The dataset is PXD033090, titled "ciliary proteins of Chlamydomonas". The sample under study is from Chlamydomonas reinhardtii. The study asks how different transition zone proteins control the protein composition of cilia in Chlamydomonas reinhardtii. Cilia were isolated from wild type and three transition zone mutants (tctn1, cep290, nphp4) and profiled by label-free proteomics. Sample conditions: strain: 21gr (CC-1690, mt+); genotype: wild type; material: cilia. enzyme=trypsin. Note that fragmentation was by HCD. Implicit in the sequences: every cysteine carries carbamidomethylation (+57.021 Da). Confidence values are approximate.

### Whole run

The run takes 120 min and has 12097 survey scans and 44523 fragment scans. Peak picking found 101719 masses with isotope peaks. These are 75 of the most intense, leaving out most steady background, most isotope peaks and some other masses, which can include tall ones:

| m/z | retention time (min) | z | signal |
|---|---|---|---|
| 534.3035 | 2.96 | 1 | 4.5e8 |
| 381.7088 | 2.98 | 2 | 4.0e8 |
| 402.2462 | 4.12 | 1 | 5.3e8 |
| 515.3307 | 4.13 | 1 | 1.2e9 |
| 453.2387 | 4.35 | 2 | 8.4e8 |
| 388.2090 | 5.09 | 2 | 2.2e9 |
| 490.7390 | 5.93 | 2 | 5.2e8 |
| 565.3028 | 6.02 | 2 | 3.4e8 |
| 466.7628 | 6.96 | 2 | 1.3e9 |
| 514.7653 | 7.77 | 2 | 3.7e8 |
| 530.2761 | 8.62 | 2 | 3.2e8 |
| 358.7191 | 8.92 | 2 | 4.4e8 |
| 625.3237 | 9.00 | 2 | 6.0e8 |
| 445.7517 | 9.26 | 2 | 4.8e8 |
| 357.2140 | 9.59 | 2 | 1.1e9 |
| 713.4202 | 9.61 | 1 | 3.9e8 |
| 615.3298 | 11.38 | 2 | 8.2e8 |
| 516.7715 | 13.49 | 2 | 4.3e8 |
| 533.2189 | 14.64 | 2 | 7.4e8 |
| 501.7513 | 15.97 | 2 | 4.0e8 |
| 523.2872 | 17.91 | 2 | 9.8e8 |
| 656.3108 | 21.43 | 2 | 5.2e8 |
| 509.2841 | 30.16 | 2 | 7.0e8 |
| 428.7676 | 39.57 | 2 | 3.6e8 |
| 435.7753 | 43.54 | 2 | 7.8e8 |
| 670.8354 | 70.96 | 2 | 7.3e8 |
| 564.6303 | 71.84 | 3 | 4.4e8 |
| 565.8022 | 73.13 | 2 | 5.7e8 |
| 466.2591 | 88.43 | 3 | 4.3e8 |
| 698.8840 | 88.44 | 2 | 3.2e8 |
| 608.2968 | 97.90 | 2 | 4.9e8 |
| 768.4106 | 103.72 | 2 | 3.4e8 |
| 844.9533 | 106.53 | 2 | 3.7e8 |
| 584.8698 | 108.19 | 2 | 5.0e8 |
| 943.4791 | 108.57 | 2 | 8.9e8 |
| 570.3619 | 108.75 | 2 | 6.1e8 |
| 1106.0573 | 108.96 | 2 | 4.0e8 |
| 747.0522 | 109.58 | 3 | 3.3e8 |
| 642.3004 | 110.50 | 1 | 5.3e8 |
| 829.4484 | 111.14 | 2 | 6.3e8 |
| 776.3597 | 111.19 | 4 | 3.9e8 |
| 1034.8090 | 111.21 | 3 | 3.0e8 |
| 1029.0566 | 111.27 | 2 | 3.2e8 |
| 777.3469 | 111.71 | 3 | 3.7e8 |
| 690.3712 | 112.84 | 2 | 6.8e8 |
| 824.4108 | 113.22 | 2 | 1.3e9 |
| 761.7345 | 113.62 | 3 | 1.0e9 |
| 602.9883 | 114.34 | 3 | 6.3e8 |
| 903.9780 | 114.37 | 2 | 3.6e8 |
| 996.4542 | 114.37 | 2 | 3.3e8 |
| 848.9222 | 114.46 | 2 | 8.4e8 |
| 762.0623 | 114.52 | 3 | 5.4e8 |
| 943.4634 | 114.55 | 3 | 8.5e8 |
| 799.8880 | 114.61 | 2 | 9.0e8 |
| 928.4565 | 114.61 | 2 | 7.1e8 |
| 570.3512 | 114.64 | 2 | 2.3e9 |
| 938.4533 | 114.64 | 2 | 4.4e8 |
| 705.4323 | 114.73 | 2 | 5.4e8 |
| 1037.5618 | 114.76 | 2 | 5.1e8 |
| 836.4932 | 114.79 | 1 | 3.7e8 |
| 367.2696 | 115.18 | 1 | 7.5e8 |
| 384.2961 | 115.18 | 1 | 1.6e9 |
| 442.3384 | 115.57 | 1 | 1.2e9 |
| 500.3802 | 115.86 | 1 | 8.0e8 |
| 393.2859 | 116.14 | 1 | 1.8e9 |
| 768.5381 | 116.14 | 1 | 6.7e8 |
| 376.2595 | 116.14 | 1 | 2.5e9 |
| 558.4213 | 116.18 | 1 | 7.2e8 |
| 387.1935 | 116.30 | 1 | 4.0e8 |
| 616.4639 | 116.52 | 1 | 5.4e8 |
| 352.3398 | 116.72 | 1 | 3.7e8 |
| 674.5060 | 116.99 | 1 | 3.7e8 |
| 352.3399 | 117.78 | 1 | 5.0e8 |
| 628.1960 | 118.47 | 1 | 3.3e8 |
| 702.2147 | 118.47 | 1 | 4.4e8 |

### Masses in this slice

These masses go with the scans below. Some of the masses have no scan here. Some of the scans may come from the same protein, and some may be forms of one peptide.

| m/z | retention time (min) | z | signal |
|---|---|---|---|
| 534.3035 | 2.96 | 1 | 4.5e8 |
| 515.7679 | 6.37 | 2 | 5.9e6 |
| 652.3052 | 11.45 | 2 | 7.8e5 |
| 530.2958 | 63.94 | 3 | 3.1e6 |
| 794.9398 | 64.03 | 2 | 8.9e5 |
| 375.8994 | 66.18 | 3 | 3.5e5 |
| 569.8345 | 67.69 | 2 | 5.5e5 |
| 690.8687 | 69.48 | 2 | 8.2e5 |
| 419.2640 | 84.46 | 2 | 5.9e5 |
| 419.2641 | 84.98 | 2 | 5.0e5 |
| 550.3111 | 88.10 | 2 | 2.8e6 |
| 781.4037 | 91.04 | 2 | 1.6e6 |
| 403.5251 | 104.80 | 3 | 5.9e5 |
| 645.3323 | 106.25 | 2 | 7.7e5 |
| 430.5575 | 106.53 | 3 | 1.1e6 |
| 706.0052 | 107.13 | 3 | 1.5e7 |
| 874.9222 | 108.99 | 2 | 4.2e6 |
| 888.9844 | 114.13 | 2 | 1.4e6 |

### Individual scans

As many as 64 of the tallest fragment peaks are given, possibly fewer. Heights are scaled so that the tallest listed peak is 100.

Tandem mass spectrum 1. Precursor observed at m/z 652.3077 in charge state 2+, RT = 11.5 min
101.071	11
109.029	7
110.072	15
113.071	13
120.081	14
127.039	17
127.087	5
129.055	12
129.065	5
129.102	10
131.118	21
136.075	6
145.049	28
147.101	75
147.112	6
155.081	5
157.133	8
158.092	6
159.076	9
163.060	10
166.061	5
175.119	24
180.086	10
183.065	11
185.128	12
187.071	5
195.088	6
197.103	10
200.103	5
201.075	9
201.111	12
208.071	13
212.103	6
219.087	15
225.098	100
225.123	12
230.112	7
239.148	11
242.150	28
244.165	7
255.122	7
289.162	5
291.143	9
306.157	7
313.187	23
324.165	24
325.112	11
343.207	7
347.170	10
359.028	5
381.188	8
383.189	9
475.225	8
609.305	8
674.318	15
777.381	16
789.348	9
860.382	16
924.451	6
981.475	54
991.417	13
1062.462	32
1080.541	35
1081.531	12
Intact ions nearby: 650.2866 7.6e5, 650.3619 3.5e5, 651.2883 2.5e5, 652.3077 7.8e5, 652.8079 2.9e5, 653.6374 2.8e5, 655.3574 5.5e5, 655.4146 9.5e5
Ranked matches: {"LQAMADAQGENR": "99%"}
Protein: Trichohyalin-plectin-homology domain-containing protein (CHLRE_02g073500v5, A0A2K3DZY8)
Peak assignments:
- 175.12: y1
- 289.16: y2
- 475.23: y4
- 674.32: y6
- 789.35: y7
- 860.38: y8
- 991.42: y9
- 1062.46: y10
- 242.15: b2
- 313.19: b3
- 158.09: y1-NH3
- 225.12: b2-NH3
- 101.07: immonium Q
Likely also present: SHVGFGSSVASNR [z=2] - b2 225.10, b3 324.17, b4 381.19, y8 777.38, y9 924.45, y10 981.48, y11 1080.54

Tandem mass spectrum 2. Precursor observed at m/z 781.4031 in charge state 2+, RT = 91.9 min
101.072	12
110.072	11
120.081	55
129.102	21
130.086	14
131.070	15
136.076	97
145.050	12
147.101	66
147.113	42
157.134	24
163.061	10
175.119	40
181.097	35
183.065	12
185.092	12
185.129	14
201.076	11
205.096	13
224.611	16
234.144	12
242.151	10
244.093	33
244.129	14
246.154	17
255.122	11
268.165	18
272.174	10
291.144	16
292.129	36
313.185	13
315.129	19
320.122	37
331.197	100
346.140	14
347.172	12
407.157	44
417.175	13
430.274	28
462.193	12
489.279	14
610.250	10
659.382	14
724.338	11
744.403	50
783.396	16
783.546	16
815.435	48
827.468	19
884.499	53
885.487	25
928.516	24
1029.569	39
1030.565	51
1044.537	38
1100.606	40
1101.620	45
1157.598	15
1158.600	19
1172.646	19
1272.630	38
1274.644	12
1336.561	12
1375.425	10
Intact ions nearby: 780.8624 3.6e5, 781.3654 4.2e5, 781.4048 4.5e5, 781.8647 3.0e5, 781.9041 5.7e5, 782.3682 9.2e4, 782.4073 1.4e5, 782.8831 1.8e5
Ranked matches: {"FGDAAATLAGQEAIAR": "99%"}
Protein: Trichohyalin-plectin-homology domain-containing protein (CHLRE_02g073500v5, A0A2K3DZY8)
Peak assignments:
- 175.12: y1
- 246.15: y2
- 430.27: y4
- 744.40: y7
- 815.44: y8
- 928.52: y9
- 1029.57: y10
- 1100.61: y11
- 205.10: b2
- 320.12: b3
- 462.19: b5
- 292.13: a3
- 242.15: internal LAG
- 244.09: internal GDA
- 244.13: internal AAT
- 315.13: internal GQE
- 101.07: immonium Q
- 120.08: immonium F

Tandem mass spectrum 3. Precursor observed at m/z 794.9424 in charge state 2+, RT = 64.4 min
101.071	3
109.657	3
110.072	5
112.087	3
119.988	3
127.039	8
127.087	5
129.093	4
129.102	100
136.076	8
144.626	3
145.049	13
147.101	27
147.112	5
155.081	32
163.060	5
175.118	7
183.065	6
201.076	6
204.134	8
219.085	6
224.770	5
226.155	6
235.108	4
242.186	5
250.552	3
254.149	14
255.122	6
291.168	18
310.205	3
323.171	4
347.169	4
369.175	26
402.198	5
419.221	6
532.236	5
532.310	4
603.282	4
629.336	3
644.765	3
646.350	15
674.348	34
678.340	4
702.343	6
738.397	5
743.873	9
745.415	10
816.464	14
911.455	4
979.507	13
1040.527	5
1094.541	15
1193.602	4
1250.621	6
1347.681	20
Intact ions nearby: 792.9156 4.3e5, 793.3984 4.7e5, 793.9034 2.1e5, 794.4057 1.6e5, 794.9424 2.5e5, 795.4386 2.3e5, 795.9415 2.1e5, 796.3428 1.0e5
Ranked matches: {"LKPGVDYAVNLQSGK": "99%"}
Protein: EndoU domain-containing protein (CHLRE_14g631900v5, A8IUR4)
Peak assignments:
- 147.11: y1
- 204.13: y2
- 291.17: y3
- 419.22: y4
- 532.31: y5
- 646.35: y6
- 745.42: y7
- 816.46: y8
- 979.51: y9
- 1094.54: y10
- 1193.60: y11
- 1250.62: y12
- 1347.68: y13
- 674.35: y13++
- 738.40: y14++
- 242.19: b2
- 129.10: y1-H2O
- 402.20: y4-NH3
- 629.34: y6-NH3
- 1040.53: b10-NH3
- 254.15: internal PGV
- 369.18: internal PGVD
- 532.24: internal PGVDY
- 101.07: immonium Q
- 136.08: immonium Y

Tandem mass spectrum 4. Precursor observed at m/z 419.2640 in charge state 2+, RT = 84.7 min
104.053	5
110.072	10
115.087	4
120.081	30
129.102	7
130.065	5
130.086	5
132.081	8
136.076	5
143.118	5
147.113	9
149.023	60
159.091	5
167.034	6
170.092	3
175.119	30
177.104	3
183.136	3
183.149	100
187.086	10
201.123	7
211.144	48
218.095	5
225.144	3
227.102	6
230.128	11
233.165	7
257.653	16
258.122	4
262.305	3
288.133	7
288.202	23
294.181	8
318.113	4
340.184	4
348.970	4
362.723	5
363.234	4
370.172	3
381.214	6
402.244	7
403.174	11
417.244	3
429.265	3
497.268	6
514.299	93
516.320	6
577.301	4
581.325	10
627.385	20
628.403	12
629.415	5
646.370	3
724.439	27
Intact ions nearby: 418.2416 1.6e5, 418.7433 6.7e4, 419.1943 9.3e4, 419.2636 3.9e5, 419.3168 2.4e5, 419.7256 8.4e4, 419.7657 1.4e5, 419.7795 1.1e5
Ranked matches: {"IPLPELR": "99%"}
Protein: Trichohyalin-plectin-homology domain-containing protein (CHLRE_02g073500v5, A0A2K3DZY8)
Peak assignments:
- 175.12: y1
- 288.20: y2
- 417.24: y3
- 514.30: y4
- 257.65: y4++
- 627.39: y5
- 724.44: y6
- 362.72: y6++
- 211.14: b2
- 497.27: y4-NH3
- 183.15: a2
- 227.10: internal PE
- 340.18: internal LPE

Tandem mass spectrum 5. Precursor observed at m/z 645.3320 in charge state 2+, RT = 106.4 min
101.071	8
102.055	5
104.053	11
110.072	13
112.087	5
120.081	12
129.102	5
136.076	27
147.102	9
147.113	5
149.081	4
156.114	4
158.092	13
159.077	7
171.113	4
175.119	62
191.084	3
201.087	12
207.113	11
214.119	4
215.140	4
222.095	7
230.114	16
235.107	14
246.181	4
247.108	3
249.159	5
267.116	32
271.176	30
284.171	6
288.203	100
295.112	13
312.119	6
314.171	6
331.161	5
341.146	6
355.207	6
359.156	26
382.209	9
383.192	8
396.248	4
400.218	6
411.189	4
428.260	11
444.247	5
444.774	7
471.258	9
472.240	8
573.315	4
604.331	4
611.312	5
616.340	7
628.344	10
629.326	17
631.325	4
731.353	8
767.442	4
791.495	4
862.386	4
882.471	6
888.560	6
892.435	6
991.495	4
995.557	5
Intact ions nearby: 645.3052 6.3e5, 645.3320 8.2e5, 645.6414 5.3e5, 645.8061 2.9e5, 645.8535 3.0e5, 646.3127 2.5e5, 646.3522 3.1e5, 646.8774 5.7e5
Ranked matches: {"MYIDLDAIAHK": "85%", "anything else": "15%"}
Protein: Uncharacterized protein (CHLRE_17g706600v5, A0A2K3CPA4)
Peak assignments:
- 147.11: y1
- 284.17: y2
- 355.21: y3
- 767.44: y7
- 882.47: y8
- 995.56: y9
- 295.11: b2
- 129.10: y1-H2O
- 267.12: a2
- 104.05: immonium M
- 110.07: immonium H
- 136.08: immonium Y

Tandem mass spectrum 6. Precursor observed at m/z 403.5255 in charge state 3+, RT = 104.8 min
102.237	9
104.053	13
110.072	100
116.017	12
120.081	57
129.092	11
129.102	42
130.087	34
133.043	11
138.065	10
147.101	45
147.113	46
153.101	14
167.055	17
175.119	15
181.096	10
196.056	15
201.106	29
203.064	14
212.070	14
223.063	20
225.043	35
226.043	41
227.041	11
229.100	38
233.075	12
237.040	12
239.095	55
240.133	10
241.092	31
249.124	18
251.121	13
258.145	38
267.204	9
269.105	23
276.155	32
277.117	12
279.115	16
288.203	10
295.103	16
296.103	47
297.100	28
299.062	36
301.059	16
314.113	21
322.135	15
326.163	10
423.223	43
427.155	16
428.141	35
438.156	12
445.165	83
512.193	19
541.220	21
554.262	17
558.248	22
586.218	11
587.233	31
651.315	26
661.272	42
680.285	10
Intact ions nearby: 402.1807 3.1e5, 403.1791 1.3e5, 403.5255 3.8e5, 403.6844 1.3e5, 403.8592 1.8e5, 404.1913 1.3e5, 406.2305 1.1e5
Ranked matches: {"CFHLPMFEK": "99%"}
Protein: Uncharacterized protein (CHLRE_17g706600v5, A0A2K3CPA4)
Peak assignments:
- 147.11: y1
- 276.16: y2
- 423.22: y3
- 554.26: y4
- 651.32: y5
- 326.16: y5++
- 445.17: b3
- 558.25: b4
- 129.10: y1-H2O
- 130.09: y1-NH3
- 258.15: y2-H2O
- 427.16: b3-H2O
- 133.04: a1
- 104.05: immonium M
- 110.07: immonium H
- 120.08: immonium F

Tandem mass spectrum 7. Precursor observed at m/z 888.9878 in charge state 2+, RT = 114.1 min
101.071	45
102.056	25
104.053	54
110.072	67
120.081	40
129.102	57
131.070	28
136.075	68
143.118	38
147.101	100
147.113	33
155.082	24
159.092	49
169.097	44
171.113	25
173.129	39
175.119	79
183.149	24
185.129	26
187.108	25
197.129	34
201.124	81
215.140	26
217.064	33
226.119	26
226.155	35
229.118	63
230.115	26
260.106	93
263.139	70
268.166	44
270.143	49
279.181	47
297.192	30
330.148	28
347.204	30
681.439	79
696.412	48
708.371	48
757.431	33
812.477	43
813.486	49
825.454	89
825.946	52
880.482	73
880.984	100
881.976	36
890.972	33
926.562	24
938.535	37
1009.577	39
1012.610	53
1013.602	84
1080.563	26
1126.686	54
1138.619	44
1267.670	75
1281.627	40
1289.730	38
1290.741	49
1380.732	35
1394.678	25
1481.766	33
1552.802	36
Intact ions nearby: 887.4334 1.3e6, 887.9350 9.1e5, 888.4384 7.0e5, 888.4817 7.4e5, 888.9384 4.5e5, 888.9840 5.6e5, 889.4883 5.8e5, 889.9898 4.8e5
Ranked matches: {"EVMQYLSIMPIRPAK as its M+1 isotope": "60%", "anything else": "40%"}
Protein: Trichohyalin-plectin-homology domain-containing protein (CHLRE_02g073500v5, A0A2K3DZY8), if the peptide is right
Peak assignments:
- 147.11: y1
- 681.44: y6
- 812.48: y7
- 1012.61: y9
- 229.12: b2
- 129.10: y1-H2O
- 297.19: y3-H2O
- 102.06: a1
- 201.12: a2
- 101.07: immonium Q
- 104.05: immonium M
- 136.08: immonium Y
- 813.49: y7 isotope

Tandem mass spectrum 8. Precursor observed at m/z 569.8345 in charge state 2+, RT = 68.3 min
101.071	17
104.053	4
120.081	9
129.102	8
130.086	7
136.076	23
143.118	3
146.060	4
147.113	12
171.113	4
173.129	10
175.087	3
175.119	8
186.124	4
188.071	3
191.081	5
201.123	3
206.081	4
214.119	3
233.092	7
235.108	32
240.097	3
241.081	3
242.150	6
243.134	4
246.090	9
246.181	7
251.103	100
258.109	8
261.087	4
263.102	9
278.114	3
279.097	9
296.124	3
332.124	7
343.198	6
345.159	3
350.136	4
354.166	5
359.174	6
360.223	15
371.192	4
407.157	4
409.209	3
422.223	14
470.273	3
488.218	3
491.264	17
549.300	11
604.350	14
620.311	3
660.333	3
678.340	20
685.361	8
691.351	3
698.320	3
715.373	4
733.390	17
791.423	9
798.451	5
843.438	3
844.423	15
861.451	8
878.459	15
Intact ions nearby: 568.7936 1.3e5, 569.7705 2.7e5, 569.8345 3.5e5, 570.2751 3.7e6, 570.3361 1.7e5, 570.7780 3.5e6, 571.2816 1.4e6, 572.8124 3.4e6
Ranked matches: {"GLAVLGSAPPTR": "80%", "anything else": "20%"}
Protein: Trichohyalin-plectin-homology domain-containing protein (CHLRE_02g073500v5, A0A2K3DZY8), if the peptide is right
Peak assignments:
- 175.12: y1
- 470.27: y4
- 685.36: y7
- 798.45: y8
- 171.11: b2
- 242.15: b3
- 143.12: a2
Likely also present: DYQELMNVK [z=2] - y1 147.11, y2 246.18, b2 279.10, y3 360.22, b3 407.16, y4 491.26, y5 604.35, y6 733.39, y7 861.45

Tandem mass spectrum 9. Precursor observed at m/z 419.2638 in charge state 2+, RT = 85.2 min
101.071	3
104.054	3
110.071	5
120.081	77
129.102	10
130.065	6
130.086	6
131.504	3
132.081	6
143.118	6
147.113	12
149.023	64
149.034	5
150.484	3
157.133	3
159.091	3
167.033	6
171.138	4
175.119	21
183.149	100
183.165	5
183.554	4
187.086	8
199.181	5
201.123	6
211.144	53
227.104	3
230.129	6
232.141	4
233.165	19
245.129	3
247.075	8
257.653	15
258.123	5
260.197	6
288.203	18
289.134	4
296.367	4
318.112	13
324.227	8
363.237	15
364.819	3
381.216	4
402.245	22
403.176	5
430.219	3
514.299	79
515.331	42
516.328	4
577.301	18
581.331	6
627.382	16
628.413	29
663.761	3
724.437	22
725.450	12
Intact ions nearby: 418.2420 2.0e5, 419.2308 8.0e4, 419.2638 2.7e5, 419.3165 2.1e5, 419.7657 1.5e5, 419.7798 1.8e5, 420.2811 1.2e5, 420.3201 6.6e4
Same precursor as scan 4. The peaks in common include scan 4's b2, y1, y2, y4, y4++, y5 and y6.
Ranked matches: {"IPLPELR": "98%"}
Protein: Trichohyalin-plectin-homology domain-containing protein (CHLRE_02g073500v5, A0A2K3DZY8)
Peak assignments:
- 175.12: y1
- 288.20: y2
- 514.30: y4
- 257.65: y4++
- 627.38: y5
- 724.44: y6
- 211.14: b2
- 324.23: b3
- 183.15: a2
- 227.10: internal PE

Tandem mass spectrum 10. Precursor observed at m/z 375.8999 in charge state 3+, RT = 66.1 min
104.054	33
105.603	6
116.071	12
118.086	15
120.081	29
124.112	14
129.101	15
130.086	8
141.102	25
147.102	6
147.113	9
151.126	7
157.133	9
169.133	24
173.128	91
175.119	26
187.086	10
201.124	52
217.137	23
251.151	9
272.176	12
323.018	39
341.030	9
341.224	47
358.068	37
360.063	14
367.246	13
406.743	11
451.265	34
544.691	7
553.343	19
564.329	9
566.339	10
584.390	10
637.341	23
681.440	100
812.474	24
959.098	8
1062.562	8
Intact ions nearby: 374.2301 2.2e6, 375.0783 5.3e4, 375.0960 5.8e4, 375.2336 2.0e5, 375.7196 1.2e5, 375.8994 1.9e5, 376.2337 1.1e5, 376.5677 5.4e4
Ranked matches: {"LSIMPIRPAK": "99%"}
Protein: Trichohyalin-plectin-homology domain-containing protein (CHLRE_02g073500v5, A0A2K3DZY8)
Peak assignments:
- 147.11: y1
- 584.39: y5
- 681.44: y6
- 341.22: y6++
- 812.47: y7
- 406.74: y7++
- 201.12: b2
- 129.10: y1-H2O
- 130.09: y1-NH3
- 173.13: a2
- 367.25: internal PIR
- 104.05: immonium M

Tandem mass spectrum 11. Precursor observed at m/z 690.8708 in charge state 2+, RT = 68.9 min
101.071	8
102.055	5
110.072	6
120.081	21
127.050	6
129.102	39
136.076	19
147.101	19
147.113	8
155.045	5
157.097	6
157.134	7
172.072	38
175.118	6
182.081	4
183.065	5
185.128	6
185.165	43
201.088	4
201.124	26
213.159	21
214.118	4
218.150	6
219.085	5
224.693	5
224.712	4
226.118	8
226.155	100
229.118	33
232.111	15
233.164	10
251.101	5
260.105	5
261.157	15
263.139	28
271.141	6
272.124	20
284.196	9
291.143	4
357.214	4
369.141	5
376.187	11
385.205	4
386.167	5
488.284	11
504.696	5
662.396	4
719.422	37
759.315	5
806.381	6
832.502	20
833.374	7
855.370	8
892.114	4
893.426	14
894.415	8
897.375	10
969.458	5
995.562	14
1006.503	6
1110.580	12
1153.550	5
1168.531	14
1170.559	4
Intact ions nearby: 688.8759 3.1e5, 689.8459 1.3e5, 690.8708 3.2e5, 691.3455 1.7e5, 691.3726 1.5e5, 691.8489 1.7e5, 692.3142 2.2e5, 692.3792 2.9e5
Ranked matches: {"GNVDYLGYVRPK": "99%"}
Protein: EndoU domain-containing protein (CHLRE_14g631900v5, A8IUR4)
Peak assignments:
- 147.11: y1
- 662.40: y5
- 719.42: y6
- 832.50: y7
- 995.56: y8
- 1110.58: y9
- 172.07: b2
- 271.14: b3
- 386.17: b4
- 129.10: y1-H2O
- 226.16: y2-H2O
- 155.05: b2-NH3
- 369.14: b4-NH3
- 136.08: immonium Y

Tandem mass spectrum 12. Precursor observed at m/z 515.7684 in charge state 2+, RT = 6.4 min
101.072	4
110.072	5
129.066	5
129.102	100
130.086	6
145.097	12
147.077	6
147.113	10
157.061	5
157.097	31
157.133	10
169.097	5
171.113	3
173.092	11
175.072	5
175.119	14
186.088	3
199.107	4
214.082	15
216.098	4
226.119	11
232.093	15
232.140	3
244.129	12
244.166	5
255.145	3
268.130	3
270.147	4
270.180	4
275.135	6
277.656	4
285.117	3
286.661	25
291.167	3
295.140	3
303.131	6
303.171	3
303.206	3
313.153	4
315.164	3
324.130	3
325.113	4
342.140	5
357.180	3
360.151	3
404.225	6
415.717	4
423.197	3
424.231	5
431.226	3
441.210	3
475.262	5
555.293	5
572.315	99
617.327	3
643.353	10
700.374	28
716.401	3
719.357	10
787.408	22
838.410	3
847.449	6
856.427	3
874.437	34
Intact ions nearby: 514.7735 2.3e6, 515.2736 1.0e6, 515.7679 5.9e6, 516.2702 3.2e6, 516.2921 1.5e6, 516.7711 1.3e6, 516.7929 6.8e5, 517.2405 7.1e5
Ranked matches: {"GVSSGAPATAGR": "99%"}
Protein: Trichohyalin-plectin-homology domain-containing protein (CHLRE_02g073500v5, A0A2K3DZY8)
Peak assignments:
- 175.12: y1
- 232.14: y2
- 404.23: y4
- 475.26: y5
- 572.32: y6
- 286.66: y6++
- 643.35: y7
- 700.37: y8
- 787.41: y9
- 874.44: y10
- 157.10: b2
- 244.13: b3
- 555.29: y6-NH3
- 277.66: y6-H2O++
- 226.12: b3-H2O
- 313.15: b4-H2O
- 441.21: b6-H2O
- 838.41: b11-H2O
- 129.10: a2
- 101.07: internal GA-CO
- 129.07: internal GA
- 145.10: internal AT-CO
- 147.08: internal SS-CO
- 157.06: internal SS-H2O
- 169.10: internal AP
- 173.09: internal AT
- 175.07: internal SS
- 214.08: internal SSG-H2O
- 216.10: internal SGA
- 232.09: internal SSG
- 270.15: internal PAT
- 303.13: internal SSGA

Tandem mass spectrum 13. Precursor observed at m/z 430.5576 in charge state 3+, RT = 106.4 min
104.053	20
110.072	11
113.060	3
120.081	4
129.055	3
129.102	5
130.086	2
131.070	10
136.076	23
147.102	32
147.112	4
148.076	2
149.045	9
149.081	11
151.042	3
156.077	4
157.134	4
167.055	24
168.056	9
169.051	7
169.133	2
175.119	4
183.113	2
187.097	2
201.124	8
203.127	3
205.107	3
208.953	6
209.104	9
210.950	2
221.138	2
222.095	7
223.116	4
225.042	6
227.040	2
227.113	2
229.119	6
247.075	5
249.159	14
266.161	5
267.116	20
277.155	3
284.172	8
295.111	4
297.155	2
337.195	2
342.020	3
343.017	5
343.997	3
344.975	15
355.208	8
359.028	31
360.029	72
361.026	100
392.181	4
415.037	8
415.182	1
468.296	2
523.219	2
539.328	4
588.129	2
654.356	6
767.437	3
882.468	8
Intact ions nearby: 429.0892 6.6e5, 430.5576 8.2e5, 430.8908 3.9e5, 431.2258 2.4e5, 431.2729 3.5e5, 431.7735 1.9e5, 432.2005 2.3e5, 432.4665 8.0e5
Same neutral mass as scan 5, at another charge and at about the same time. The peaks in common include that scan's b2, y1, y2, y3, y7 and y8.
Ranked matches: {"MYIDLDAIAHK": "99%"}
Protein: Uncharacterized protein (CHLRE_17g706600v5, A0A2K3CPA4)
Peak assignments:
- 147.11: y1
- 284.17: y2
- 355.21: y3
- 468.30: y4
- 539.33: y5
- 654.36: y6
- 767.44: y7
- 882.47: y8
- 295.11: b2
- 523.22: b4
- 129.10: y1-H2O
- 130.09: y1-NH3
- 266.16: y2-H2O
- 337.20: y3-H2O
- 267.12: a2
- 392.18: internal YID
- 415.18: internal DLDA
- 104.05: immonium M
- 110.07: immonium H
- 136.08: immonium Y

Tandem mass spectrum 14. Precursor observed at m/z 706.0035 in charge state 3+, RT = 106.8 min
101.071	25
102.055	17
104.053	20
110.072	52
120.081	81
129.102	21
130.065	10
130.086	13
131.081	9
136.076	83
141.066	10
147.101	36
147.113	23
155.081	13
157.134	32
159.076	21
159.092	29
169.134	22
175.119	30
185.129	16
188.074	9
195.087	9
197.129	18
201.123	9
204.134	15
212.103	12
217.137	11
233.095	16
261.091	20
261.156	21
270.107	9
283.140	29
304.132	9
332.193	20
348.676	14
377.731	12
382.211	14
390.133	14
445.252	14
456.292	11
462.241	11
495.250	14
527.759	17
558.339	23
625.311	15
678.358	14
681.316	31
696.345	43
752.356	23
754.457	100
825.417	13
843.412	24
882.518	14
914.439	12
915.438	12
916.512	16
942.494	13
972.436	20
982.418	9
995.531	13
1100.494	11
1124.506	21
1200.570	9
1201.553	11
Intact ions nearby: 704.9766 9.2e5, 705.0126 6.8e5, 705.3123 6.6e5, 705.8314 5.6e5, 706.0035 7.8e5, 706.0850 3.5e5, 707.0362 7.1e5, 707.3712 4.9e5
Ranked matches: unknown

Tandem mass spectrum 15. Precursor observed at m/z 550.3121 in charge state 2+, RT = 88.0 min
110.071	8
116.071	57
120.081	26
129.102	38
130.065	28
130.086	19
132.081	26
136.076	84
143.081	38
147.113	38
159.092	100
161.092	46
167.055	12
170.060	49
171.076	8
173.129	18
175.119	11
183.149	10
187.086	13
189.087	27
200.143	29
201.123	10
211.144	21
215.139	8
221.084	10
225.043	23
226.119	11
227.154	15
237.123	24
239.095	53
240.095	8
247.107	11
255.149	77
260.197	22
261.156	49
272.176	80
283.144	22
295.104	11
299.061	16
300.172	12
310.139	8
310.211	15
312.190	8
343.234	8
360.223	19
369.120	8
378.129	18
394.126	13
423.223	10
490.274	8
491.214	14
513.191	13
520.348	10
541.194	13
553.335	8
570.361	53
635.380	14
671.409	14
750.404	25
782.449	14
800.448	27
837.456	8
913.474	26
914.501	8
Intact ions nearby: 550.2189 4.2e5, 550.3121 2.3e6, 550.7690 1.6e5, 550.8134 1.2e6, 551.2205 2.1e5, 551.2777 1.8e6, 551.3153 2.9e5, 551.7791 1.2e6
Ranked matches: {"WLETPLVNK": "99%"}
Protein: Trichohyalin-plectin-homology domain-containing protein (CHLRE_02g073500v5, A0A2K3DZY8)
Peak assignments:
- 147.11: y1
- 261.16: y2
- 360.22: y3
- 570.36: y5
- 671.41: y6
- 800.45: y7
- 300.17: b2
- 129.10: y1-H2O
- 130.09: y1-NH3
- 553.34: y5-NH3
- 782.45: y7-H2O
- 272.18: a2
- 310.21: internal PLV
- 312.19: internal TPL
- 159.09: immonium W

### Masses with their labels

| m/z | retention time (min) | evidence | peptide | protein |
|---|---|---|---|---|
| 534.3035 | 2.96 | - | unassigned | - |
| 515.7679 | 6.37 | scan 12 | GVSSGAPATAGR | Trichohyalin-plectin-homology domain-containing protein (A0A2K3DZY8) |
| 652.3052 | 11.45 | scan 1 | LQAMADAQGENR | Trichohyalin-plectin-homology domain-containing protein (A0A2K3DZY8) |
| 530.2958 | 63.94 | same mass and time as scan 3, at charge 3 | LKPGVDYAVNLQSGK | EndoU domain-containing protein (A8IUR4) |
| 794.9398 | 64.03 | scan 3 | LKPGVDYAVNLQSGK | EndoU domain-containing protein (A8IUR4) |
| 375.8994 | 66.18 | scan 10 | LSIMPIRPAK | Trichohyalin-plectin-homology domain-containing protein (A0A2K3DZY8) |
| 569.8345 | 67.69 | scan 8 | GLAVLGSAPPTR (uncertain) | Trichohyalin-plectin-homology domain-containing protein (A0A2K3DZY8), if the peptide is right |
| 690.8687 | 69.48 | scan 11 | GNVDYLGYVRPK | EndoU domain-containing protein (A8IUR4) |
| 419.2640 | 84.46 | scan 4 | IPLPELR | Trichohyalin-plectin-homology domain-containing protein (A0A2K3DZY8) |
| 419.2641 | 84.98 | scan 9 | IPLPELR | Trichohyalin-plectin-homology domain-containing protein (A0A2K3DZY8) |
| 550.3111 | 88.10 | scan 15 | WLETPLVNK | Trichohyalin-plectin-homology domain-containing protein (A0A2K3DZY8) |
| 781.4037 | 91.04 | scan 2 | FGDAAATLAGQEAIAR | Trichohyalin-plectin-homology domain-containing protein (A0A2K3DZY8) |
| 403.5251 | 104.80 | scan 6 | CFHLPMFEK | Uncharacterized protein (A0A2K3CPA4) |
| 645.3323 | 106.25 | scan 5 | MYIDLDAIAHK | Uncharacterized protein (A0A2K3CPA4) |
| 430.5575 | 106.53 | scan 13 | MYIDLDAIAHK | Uncharacterized protein (A0A2K3CPA4) |
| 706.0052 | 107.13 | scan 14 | unassigned | - |
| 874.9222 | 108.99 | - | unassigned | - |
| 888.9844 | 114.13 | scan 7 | EVMQYLSIMPIRPAK as its M+1 isotope (uncertain) | Trichohyalin-plectin-homology domain-containing protein (A0A2K3DZY8), if the peptide is right |

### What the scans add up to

- Scans 1, 2, 4, 9, 10, 12 and 15: 6 peptides of Trichohyalin-plectin-homology domain-containing protein (CHLRE_02g073500v5, A0A2K3DZY8). These scans cover residues 22-33, 73-88, 94-103, 337-348, 351-359 and 486-492 of its 502 residues. Scans 7 and 8 may belong here too.
- Scans 3 and 11: 2 peptides of EndoU domain-containing protein (CHLRE_14g631900v5, A8IUR4). These scans cover residues 27-41 and 182-193 of its 292 residues.
- Scans 5, 6 and 13: 2 peptides of Uncharacterized protein (CHLRE_17g706600v5, A0A2K3CPA4). These scans cover residues 60-68 and 76-86 of its 166 residues.